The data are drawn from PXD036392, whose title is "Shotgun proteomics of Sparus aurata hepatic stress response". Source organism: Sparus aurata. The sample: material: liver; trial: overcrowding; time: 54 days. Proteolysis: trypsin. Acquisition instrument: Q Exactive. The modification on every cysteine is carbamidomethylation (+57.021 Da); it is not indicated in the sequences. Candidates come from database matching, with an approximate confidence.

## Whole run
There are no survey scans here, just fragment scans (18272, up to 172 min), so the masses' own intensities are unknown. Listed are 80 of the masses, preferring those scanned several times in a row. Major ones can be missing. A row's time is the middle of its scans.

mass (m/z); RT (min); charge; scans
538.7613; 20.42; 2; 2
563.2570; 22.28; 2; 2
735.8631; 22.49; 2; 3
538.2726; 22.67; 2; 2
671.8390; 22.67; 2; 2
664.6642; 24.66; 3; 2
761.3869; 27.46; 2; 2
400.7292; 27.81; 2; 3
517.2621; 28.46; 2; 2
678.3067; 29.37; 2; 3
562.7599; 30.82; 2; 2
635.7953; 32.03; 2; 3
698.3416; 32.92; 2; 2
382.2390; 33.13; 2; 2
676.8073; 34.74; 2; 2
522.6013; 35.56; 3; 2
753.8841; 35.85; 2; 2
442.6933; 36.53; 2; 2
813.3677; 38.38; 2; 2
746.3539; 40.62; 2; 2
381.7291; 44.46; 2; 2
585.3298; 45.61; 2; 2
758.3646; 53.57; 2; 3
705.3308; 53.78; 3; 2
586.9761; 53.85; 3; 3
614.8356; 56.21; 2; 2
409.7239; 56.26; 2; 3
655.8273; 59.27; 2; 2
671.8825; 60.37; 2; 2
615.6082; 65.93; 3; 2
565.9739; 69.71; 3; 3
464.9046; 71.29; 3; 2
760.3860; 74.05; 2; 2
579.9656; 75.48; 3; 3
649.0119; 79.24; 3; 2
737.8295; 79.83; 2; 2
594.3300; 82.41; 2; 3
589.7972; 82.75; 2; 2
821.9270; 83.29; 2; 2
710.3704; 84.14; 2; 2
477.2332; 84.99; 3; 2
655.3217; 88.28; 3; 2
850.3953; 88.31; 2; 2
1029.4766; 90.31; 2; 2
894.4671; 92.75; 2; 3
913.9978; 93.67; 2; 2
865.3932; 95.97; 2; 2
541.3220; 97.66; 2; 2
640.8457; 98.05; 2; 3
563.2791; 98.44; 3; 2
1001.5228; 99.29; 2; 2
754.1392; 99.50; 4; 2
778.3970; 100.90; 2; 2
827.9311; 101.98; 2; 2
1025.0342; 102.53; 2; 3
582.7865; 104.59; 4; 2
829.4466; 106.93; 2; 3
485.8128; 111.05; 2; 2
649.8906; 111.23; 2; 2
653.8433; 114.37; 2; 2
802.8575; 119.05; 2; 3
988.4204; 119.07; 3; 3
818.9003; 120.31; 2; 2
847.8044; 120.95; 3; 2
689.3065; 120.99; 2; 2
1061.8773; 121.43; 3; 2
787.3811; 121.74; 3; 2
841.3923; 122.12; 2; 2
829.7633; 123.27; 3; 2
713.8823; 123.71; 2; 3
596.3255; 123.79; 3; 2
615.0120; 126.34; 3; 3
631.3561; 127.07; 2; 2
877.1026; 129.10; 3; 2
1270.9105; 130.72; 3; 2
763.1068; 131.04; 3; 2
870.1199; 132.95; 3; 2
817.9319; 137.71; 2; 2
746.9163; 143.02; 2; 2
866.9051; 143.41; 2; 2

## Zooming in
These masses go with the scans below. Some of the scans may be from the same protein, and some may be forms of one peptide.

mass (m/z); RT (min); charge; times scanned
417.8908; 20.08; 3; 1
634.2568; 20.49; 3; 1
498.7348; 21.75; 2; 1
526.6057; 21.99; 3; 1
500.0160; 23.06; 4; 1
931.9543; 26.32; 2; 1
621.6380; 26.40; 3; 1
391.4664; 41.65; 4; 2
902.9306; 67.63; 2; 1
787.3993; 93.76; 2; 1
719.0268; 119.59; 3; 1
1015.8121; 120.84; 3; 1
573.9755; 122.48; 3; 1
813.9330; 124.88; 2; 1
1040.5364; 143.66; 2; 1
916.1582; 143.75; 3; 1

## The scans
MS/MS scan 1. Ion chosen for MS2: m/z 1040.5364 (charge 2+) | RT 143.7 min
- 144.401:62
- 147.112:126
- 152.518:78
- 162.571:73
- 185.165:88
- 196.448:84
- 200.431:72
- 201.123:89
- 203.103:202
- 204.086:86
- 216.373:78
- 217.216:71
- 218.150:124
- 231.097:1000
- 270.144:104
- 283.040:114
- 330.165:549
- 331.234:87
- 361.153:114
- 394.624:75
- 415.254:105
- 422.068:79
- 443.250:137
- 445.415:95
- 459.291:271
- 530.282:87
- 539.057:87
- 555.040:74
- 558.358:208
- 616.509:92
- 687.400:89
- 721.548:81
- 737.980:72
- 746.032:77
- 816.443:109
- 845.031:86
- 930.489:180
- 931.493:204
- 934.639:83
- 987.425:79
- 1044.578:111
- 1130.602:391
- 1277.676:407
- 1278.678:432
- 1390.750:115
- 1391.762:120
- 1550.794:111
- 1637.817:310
Top candidate: TEVISCIFSLNEEVGALAK, high
Fragment annotation: b2 231.10, b3 330.17, y12 isotope 1278.68, y12 1277.68, y11 1130.60, y15 1637.82, y5 459.29, y6 558.36, y9 isotope 931.49, a2 203.10, y9 930.49, b4 443.25, y1 147.11, y2 218.15, y13 isotope 1391.76, y13 1390.75, internal-ISC 361.15, y14 1550.79, y8 816.44, a4 415.25, y2-NH3 201.12, y7 687.40, y3 331.23, b5 530.28

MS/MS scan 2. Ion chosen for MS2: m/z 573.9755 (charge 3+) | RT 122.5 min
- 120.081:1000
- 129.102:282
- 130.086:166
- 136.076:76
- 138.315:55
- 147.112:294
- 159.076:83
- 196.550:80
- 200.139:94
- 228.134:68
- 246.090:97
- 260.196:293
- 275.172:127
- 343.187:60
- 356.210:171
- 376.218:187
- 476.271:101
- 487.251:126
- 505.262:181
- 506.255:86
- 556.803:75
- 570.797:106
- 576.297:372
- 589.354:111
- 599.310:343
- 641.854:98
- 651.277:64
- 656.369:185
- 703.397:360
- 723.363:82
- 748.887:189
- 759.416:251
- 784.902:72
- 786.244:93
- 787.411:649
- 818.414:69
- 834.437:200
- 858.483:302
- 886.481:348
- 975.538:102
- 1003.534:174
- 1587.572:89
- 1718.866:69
Top candidate: IDRLTGMVMNLTDLK, high
Fragment annotation: b7 787.41, y6 703.40, b8 886.48, a8 858.48, y1 147.11, y2 260.20, y1-H2O 129.10, a7 759.42, y7 834.44, b6 656.37, y1-NH3 130.09, y5 589.35, y4 476.27

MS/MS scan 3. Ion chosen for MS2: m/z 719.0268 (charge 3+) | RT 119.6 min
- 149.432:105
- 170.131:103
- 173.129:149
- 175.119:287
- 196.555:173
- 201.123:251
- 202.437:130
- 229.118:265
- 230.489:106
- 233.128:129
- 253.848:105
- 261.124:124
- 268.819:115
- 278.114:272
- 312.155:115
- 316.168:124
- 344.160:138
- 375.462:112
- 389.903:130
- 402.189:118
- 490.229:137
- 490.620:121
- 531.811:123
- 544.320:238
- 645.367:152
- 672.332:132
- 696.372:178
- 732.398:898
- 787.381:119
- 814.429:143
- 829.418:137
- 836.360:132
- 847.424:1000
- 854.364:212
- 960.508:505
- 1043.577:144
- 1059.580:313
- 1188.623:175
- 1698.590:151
Top candidate: YNPYTQSIEVLDSTQQLR, high
Fragment annotation: y7 847.42, y6 732.40, y8 960.51, y9 1059.58, y1 175.12, b2 278.11, internal-EV 229.12, internal-SI 201.12, y4 544.32, b7 854.36, y10 1188.62, y5 645.37, internal-SI-CO 173.13, y7-H2O 829.42, internal-PYTQ 490.23, b7-H2O 836.36, internal-PY-CO 233.13, internal-PY 261.12

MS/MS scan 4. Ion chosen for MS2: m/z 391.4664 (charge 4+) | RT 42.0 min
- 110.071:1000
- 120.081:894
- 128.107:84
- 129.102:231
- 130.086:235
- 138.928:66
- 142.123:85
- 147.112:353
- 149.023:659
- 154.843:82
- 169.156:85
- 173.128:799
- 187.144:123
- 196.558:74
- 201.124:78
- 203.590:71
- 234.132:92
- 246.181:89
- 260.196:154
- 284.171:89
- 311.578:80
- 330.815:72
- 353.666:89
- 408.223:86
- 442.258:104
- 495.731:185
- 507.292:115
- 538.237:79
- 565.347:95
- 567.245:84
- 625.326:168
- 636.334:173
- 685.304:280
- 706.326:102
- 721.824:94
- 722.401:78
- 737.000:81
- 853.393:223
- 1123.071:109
Top candidate: unassigned

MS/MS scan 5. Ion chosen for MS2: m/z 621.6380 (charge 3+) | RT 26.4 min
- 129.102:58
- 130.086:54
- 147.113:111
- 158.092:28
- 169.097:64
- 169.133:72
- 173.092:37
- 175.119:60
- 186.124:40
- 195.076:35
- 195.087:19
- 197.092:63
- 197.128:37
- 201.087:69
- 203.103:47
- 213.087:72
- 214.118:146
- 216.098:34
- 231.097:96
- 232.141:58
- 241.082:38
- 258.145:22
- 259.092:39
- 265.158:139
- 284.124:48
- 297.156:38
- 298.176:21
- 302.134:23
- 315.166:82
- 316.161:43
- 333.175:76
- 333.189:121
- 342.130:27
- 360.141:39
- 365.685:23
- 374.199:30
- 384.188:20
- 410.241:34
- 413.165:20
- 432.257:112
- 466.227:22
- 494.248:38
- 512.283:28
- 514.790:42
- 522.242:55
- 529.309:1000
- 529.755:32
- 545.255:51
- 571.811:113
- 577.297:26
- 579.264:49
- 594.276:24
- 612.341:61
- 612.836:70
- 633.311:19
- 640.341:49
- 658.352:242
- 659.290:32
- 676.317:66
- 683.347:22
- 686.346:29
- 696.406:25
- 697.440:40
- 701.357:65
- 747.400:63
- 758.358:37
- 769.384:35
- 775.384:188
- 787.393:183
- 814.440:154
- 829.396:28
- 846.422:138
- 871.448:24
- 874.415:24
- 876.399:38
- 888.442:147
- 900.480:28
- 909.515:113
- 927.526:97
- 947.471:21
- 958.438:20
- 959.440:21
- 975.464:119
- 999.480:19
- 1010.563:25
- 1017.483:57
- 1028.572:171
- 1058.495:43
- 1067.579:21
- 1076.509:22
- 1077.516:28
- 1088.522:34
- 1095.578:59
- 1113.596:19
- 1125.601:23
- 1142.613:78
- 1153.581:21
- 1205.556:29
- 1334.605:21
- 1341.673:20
Top candidate: VNGNHGPVAETEEPVTGR, high
Fragment annotation: y5 529.31, y6 658.35, b8 775.38, y7 787.39, y8 888.44, b2 214.12, y5^2+ 265.16, b9 846.42, y3 333.19, b10 975.46, y4 432.26, internal-ET 231.10, internal-ET-H2O 213.09, internal-PV-CO 169.13, internal-AE 201.09, b7 676.32, b2-NH3 197.09, y1 175.12, y2 232.14, y9 1017.48, b5 522.24, b6 579.26, y6-H2O 640.34, internal-AET-H2O 284.12, internal-ET-CO 203.10, y3-NH3 316.16, b11-H2O 1058.50, a2 186.12, internal-ETE 360.14, internal-EE 259.09, internal-EE-H2O 241.08, a5 494.25, internal-AE-CO 173.09, b8-NH3 758.36, internal-PV 197.13, y7-H2O 769.38, y10 1088.52, b7-NH3 659.29, b11-H2O^2+ 529.76, b12 1205.56, b9-NH3 829.40, y1-NH3 158.09, b11 isotope 1077.52, y5-NH3 512.28, internal-ETE-H2O 342.13, b12-H2O^2+ 594.28, internal-AET 302.13, internal-VTG 258.15, b11 1076.51, a10 947.47, internal-PVT 298.18, b13 1334.61, b10-NH3 isotope 959.44, b10-NH3 958.44, y13 1341.67, internal-HG 195.09, y9-H2O 999.48
Probably mixed in: VNTLIRPDGEK, charge 2, m/z 621.35; its peaks: y1 147.11, b3 315.17, y3 333.18, y5 545.26, b6 697.44, y6 701.36, y7 814.44, b8 909.52, y8 927.53, y9 1028.57, b10 1095.58, y10 1142.61

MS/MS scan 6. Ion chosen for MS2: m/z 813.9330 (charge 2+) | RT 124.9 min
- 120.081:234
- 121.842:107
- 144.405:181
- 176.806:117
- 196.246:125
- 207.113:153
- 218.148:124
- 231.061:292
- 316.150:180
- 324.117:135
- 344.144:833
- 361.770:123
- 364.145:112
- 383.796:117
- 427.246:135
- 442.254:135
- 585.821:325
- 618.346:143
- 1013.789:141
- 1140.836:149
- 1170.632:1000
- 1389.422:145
Top candidate: DDIIPLDQVSALEAK, fairly high
Fragment annotation: y11 1170.63, b3 344.14, y11^2+ 585.82, b2 231.06, a3 316.15, y6 618.35, y2 218.15

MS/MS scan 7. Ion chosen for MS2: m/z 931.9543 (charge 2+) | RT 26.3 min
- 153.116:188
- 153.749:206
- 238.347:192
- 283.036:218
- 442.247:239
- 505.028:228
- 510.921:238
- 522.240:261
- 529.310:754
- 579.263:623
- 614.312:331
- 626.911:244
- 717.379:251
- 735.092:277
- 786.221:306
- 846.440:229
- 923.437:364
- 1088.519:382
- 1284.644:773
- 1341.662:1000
The same neutral mass as scan 5, at another charge and at about the same time. The peaks in common include scan 5's b5, b6, y5, y10 and y13.
Top candidate: VNGNHGPVAETEEPVTGR, low
Fragment annotation: y13 1341.66, y12 1284.64, y5 529.31, b6 579.26, y10 1088.52, prec-NH3^2+ 923.44, b5 522.24

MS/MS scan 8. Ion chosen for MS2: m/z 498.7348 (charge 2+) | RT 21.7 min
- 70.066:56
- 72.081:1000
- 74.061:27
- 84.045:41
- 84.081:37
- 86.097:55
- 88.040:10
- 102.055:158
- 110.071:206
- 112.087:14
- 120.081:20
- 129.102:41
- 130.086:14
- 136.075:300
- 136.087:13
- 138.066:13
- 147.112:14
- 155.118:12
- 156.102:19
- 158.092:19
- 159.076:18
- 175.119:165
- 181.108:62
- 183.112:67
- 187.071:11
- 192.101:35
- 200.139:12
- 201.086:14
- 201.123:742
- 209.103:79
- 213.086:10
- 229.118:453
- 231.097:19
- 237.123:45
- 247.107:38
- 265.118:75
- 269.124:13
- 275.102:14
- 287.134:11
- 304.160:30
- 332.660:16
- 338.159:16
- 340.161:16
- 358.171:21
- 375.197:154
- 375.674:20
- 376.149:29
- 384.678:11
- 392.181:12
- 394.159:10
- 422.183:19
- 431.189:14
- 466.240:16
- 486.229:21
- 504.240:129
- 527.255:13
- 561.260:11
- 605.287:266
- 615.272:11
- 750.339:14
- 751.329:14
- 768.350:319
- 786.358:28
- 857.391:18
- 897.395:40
Top candidate: VEYTEAER, high
Fragment annotation: Imm-V 72.08, a2 201.12, b2 229.12, y6 768.35, Imm-Y 136.08, y5 605.29, y1 175.12, Imm-E 102.06, y3 375.20, y4 504.24, internal-YT 265.12, internal-YT-CO 237.12, Imm-E-H2O 84.05, y7 897.40, internal-YT-H2O 247.11, y2 304.16, internal-EYT-H2O 376.15, Imm-T 74.06, y3-NH3 358.17, y4-H2O 486.23, y6-H2O^2+ 375.67, internal-TE 231.10, y1-NH3 158.09, internal-EA 201.09, Imm-R-NH3 112.09, y6-NH3 751.33, y6-H2O 750.34, b3 392.18, y6^2+ 384.68, y2-NH3 287.13, internal-TE-H2O 213.09, internal-EYT 394.16

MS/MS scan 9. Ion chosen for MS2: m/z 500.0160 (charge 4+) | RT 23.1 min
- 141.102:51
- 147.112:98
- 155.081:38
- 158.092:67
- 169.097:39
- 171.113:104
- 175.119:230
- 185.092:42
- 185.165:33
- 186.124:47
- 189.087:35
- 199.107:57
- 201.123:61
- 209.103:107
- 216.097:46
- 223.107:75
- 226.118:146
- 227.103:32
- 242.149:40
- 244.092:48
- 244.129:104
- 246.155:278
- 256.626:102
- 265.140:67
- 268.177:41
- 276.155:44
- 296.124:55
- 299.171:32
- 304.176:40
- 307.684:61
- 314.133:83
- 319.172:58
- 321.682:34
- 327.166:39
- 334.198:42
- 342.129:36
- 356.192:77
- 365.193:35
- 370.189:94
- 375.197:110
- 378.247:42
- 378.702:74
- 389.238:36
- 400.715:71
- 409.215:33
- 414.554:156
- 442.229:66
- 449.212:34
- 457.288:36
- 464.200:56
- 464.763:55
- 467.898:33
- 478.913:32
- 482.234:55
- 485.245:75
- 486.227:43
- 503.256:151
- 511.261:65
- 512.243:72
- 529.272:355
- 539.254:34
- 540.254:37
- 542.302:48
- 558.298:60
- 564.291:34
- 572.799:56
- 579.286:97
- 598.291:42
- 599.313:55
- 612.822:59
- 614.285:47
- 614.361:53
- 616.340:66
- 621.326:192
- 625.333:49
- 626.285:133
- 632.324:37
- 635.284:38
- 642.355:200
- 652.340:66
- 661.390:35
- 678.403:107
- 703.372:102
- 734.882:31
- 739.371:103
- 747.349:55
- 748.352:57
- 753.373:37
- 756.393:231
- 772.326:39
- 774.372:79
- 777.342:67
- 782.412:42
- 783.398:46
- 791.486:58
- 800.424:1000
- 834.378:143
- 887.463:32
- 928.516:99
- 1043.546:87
Top candidate: KREDINPTDKPSIQEAR, high
Fragment annotation: y7 800.42, b4 529.27, y2 246.16, b6 756.39, y1 175.12, b5 642.36, y11^2+ 621.33, y11^3+ 414.55, y4 503.26, y3 375.20, internal-DK 244.13, internal-PT-CO 171.11, b6-NH3 739.37, b4-NH3^2+ 256.63, y6 703.37, y8 928.52, b6-NH3^2+ 370.19, y9 1043.55, internal-PTD 314.13, y4-H2O 485.25, b6^2+ 378.70, b4-NH3 512.24, y7^2+ 400.72, b4^2+ 265.14, y1-NH3 158.09, internal-PTDK 442.23, y5 616.34, b4-H2O 511.26, internal-SI 201.12, internal-PT 199.11, y10^2+ 572.80, y8^2+ 464.76, b10^2+ 599.31, internal-PTD-H2O 296.12, a5 614.36, b5-NH3 625.33, y7-NH3 783.40, y4-NH3 486.23, internal-PS 185.09, y7-H2O 782.41, b2-NH3 268.18, internal-IQ 242.15, y10-NH3^2+ 564.29, b5^2+ 321.68

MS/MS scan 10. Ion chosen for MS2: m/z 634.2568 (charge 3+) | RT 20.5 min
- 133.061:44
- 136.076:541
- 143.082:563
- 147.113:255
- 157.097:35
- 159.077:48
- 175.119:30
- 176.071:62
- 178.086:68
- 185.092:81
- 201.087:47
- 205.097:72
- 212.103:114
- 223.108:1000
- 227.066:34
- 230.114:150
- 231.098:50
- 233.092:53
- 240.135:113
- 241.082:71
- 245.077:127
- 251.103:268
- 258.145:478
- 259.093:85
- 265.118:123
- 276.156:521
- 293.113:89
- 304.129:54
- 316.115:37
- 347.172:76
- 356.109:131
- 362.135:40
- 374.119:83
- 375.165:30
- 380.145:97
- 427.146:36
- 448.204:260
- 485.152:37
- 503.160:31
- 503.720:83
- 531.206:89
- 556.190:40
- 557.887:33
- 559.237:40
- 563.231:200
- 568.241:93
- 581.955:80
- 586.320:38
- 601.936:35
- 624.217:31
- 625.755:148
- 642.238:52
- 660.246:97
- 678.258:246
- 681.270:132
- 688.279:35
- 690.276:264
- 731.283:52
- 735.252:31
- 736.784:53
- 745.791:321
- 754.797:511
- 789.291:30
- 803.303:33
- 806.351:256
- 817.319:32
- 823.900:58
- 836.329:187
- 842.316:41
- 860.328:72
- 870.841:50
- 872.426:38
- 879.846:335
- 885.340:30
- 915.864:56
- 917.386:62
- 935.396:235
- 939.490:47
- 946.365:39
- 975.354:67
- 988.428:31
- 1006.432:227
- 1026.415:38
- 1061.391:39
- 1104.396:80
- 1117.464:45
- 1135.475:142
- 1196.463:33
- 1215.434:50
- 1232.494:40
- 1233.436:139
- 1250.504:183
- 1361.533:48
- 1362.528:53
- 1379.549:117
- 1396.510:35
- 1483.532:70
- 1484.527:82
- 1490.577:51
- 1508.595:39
Top candidate: AASYEEDEAEKDDGDEK, high
Fragment annotation: internal-SY-CO 223.11, b2 143.08, Imm-Y 136.08, y2 276.16, y13^2+ 754.80, y2-H2O 258.15, y15^2+ 879.85, y13-H2O^2+ 745.79, internal-SY 251.10, y12^2+ 690.28, y4 448.20, y7 806.35, y1 147.11, y6 678.26, y8 935.40, y9 1006.43, y5 563.23, y14^2+ 836.33, y11 1250.50, b3 230.11, y11^2+ 625.76, y10 1135.48, y12-H2O^2+ 681.27, internal-EED-H2O 356.11, internal-ED 245.08, internal-YE-CO 265.12, y12 1379.55, b3-H2O 212.10, y6-H2O 660.25, internal-SYE 380.15, y10^2+ 568.24, internal-YE 293.11, internal-EE 259.09, internal-EED 374.12, y9^2+ 503.72, internal-EE-H2O 241.08, y8-H2O 917.39, y12-NH3 1362.53, internal-SY-H2O 233.09, y13-H2O 1490.58, internal-EE-CO 231.10, y15-H2O^2+ 870.84, y12-H2O 1361.53, internal-AS 159.08, internal-EA 201.09, y10-H2O 1117.46, y11-H2O 1232.49, internal-SYE-H2O 362.14, y10-H2O^2+ 559.24, y13 1508.60, internal-DEA 316.12, internal-ED-H2O 227.07, y14^3+ 557.89, y9-H2O 988.43, internal-EEDE 503.16, b4-H2O 375.17

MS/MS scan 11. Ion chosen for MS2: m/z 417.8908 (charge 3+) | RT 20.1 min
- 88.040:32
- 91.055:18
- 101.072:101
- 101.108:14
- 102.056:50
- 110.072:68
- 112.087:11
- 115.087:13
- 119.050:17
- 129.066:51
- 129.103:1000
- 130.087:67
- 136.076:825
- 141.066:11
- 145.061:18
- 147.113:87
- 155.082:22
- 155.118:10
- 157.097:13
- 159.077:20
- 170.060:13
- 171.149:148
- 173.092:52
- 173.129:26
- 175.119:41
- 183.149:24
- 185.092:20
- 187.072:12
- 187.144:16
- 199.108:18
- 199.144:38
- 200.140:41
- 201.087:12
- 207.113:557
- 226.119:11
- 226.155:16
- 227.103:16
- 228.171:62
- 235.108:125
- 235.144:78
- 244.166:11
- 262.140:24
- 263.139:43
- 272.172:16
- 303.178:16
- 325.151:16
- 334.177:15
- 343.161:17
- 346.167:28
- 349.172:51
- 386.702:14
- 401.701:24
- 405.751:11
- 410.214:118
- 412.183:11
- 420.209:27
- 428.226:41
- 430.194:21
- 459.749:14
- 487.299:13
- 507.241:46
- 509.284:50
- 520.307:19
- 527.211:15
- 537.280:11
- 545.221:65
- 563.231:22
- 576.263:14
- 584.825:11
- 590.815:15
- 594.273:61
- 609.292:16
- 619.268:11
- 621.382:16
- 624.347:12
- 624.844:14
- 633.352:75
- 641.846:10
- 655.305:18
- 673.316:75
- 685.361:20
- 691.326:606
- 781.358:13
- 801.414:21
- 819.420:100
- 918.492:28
Top candidate: AYVVKPSSASDK, high
Fragment annotation: y1-H2O 129.10, Imm-Y 136.08, y7 691.33, a2 207.11, internal-VV-CO 171.15, b2 235.11, y8^2+ 410.21, y8 819.42, y1 147.11, internal-YV-CO 235.14, y7-H2O 673.32, y1-NH3 130.09, internal-PSSASD 545.22, internal-VK 228.17, y6 594.27, y3 349.17, y10^2+ 509.28, y5 507.24, internal-YV 263.14, internal-VV 199.14, Imm-D 88.04, y7^2+ 346.17, y9 918.49, y4 420.21, y2 262.14, y8-NH3^2+ 401.70, internal-PSSAS 430.19, y8-H2O 801.41, internal-PS 185.09, internal-SA 159.08, internal-PSSA 343.16, b5-H2O^2+ 272.17, internal-KP 226.16, y11^2+ 590.82, b3 334.18, y6-H2O 576.26, Imm-K 101.11, y9^2+ 459.75, internal-PS-CO 157.10, internal-SA-H2O 141.07

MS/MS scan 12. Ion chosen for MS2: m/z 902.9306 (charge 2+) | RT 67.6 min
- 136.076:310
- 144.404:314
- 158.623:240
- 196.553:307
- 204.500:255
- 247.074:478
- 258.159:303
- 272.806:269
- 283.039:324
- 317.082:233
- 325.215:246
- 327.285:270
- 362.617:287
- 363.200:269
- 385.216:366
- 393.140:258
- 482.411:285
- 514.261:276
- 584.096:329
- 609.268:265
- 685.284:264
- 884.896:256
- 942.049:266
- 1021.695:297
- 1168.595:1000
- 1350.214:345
Top candidate: MDYGGLGQEVQIEHTK, fairly high
Fragment annotation: y10 1168.60, b2 247.07, y3 385.22, Imm-Y 136.08, y4 514.26, internal-DYGG 393.14

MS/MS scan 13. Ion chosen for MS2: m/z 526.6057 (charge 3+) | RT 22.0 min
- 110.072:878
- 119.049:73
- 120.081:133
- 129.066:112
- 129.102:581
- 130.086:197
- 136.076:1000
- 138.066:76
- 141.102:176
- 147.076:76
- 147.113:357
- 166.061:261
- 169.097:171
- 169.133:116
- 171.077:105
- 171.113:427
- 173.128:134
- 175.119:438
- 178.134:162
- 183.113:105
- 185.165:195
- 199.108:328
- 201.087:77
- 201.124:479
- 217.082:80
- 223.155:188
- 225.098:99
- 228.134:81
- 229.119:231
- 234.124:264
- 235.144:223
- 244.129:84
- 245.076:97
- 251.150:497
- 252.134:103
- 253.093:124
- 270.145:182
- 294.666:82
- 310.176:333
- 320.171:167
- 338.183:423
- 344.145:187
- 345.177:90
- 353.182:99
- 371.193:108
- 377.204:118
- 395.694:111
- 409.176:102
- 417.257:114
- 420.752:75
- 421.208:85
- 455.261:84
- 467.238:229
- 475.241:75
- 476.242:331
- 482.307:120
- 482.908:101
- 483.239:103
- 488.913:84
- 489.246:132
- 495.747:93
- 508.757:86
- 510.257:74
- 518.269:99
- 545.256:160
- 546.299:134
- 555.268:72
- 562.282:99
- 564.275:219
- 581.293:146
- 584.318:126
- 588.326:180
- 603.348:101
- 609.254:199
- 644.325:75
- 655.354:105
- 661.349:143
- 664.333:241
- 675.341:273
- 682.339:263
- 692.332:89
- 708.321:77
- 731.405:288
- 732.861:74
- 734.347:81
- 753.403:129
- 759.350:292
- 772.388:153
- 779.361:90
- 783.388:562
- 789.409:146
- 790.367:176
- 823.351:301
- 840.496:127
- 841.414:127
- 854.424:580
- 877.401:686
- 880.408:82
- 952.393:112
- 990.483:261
Top candidate: LHSIHLSDEENKR, high
Fragment annotation: Imm-H 110.07, y7 877.40, b2 251.15, y1 175.12, b3 338.18, y5 675.34, y8 990.48, y11^2+ 664.33, y9^2+ 564.28, a2 223.16, b5 588.33, y6 790.37, b3-H2O 320.17, prec^2+ 789.41, y4 546.30, y12^3+ isotope 489.25, y3 417.26, y8^2+ 495.75, y12^3+ 488.91, b5^2+ 294.67, internal-HSIH 475.24, y12^2+ 732.86, y9-H2O^2+ 555.27

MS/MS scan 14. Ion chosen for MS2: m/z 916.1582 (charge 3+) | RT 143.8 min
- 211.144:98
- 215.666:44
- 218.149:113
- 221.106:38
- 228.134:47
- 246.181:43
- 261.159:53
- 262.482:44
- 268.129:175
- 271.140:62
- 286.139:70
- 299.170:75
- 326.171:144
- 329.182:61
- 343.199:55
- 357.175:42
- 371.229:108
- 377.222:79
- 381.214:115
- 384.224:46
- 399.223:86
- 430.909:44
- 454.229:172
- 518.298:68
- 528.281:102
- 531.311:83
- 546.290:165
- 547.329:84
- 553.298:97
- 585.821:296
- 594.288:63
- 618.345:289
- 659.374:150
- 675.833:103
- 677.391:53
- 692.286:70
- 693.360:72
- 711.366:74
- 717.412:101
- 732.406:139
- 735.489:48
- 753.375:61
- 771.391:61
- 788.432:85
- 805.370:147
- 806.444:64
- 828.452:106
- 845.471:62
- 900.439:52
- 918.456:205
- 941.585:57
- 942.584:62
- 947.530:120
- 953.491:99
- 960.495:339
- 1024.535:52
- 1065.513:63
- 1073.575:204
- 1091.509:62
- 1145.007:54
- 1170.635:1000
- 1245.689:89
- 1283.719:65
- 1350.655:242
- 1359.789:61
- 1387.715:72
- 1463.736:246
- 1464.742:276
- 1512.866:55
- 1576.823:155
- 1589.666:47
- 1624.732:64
Against scan 6, this peptide measures about 1119.60 Da heavier. The peaks in common include that scan's y2, y6, y11 and y11^2+. Shifted by that mass: scan 6's b2 to 1350.66 (b12 here), b3 to 1463.74 (b13 here).
Top candidate: SPTLFIFGEKDDIIPLDQVSALEAK, high
Fragment annotation: y11 1170.64, y9 960.50, y11^2+ 585.82, y6 618.35, b13 isotope 1464.74, b13 1463.74, b12 1350.66, y10 1073.58, b3-H2O 268.13, internal-PLDQ 454.23, b5 546.29, b14 1576.82, b6 659.37, internal-PLD 326.17, b4-H2O 381.21, y2 218.15, a4 371.23, b12^2+ 675.83, b5-H2O 528.28, y7 717.41, internal-IP 211.14, internal-PLDQV 553.30, b4 399.22, b7-H2O 788.43, y5 531.31, b3 286.14, a5 518.30, y12 1283.72, b7 806.44, y8 845.47, y3-H2O 329.18, internal-LF 261.16, internal-QV 228.13, internal-LDQ 357.18

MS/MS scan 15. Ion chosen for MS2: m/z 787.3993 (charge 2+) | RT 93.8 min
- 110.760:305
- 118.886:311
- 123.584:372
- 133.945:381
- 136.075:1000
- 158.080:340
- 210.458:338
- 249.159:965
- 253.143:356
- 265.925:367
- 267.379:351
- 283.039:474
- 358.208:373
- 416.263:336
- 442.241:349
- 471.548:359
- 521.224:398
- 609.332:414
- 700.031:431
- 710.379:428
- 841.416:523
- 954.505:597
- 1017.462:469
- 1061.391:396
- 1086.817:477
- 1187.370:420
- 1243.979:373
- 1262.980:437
Top candidate: YIEDVIMTPLDHK, fairly high
Fragment annotation: Imm-Y 136.08, a2 249.16, y8 954.51, y7 841.42, y6 710.38, y5 609.33, b4 521.22

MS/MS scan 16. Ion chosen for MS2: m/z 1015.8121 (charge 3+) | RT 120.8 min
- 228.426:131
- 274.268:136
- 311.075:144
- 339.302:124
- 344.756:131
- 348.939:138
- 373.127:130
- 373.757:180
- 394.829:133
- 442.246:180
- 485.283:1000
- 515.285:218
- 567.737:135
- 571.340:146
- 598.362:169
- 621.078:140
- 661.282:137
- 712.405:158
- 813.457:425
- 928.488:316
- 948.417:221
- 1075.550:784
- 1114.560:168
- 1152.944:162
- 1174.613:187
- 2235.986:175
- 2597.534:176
Top candidate: KGETVSCWYTGSLEDGTVFDTNIPAAAR, fairly high
Fragment annotation: y5 485.28, y10 1075.55, y8 813.46, y9 928.49, b8 948.42, b5 515.29, y11 1174.61, y6 598.36, y7 712.41

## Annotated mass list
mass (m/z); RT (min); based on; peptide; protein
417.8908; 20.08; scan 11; AYVVKPSSASDK; CMBL
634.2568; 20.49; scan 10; AASYEEDEAEKDDGDEK; ABCF1
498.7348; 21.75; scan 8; VEYTEAER; PAH
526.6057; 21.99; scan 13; LHSIHLSDEENKR; PTS
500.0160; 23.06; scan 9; KREDINPTDKPSIQEAR; CMBL
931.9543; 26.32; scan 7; VNGNHGPVAETEEPVTGR (uncertain); PAH, if the peptide is right
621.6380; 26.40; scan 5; VNGNHGPVAETEEPVTGR; PAH
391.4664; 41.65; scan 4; unknown; -
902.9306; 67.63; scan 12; MDYGGLGQEVQIEHTK; CMBL
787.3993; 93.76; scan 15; YIEDVIMTPLDHK; PTS
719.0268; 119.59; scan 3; YNPYTQSIEVLDSTQQLR; PAH
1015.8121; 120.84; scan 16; KGETVSCWYTGSLEDGTVFDTNIPAAAR; FKBP3
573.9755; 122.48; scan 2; IDRLTGMVMNLTDLK; PTS
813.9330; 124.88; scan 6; DDIIPLDQVSALEAK; CMBL
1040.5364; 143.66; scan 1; TEVISCIFSLNEEVGALAK; PAH
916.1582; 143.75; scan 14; SPTLFIFGEKDDIIPLDQVSALEAK; CMBL

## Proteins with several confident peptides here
- Scans 1, 3, 5 and 8: 4 peptides of Phenylalanine-4-hydroxylase (PAH, A0A671WT04). These scans cover residues 8-25, 41-59, 186-193 and 423-440 of its 467 residues. Scan 7 may belong here too.
- Scans 2, 13 and 15: 3 peptides of 6-pyruvoyl tetrahydrobiopterin synthase (PTS, A0A671V752). These scans cover residues 29-41, 66-80 and 82-94 of its 148 residues.
- Scans 6, 9, 11, 12 and 14: 5 peptides of Carboxymethylenebutenolidase homolog (CMBL, A0A671XEN8). These scans cover residues 16-43, 169-193 and 218-234 of its 245 residues.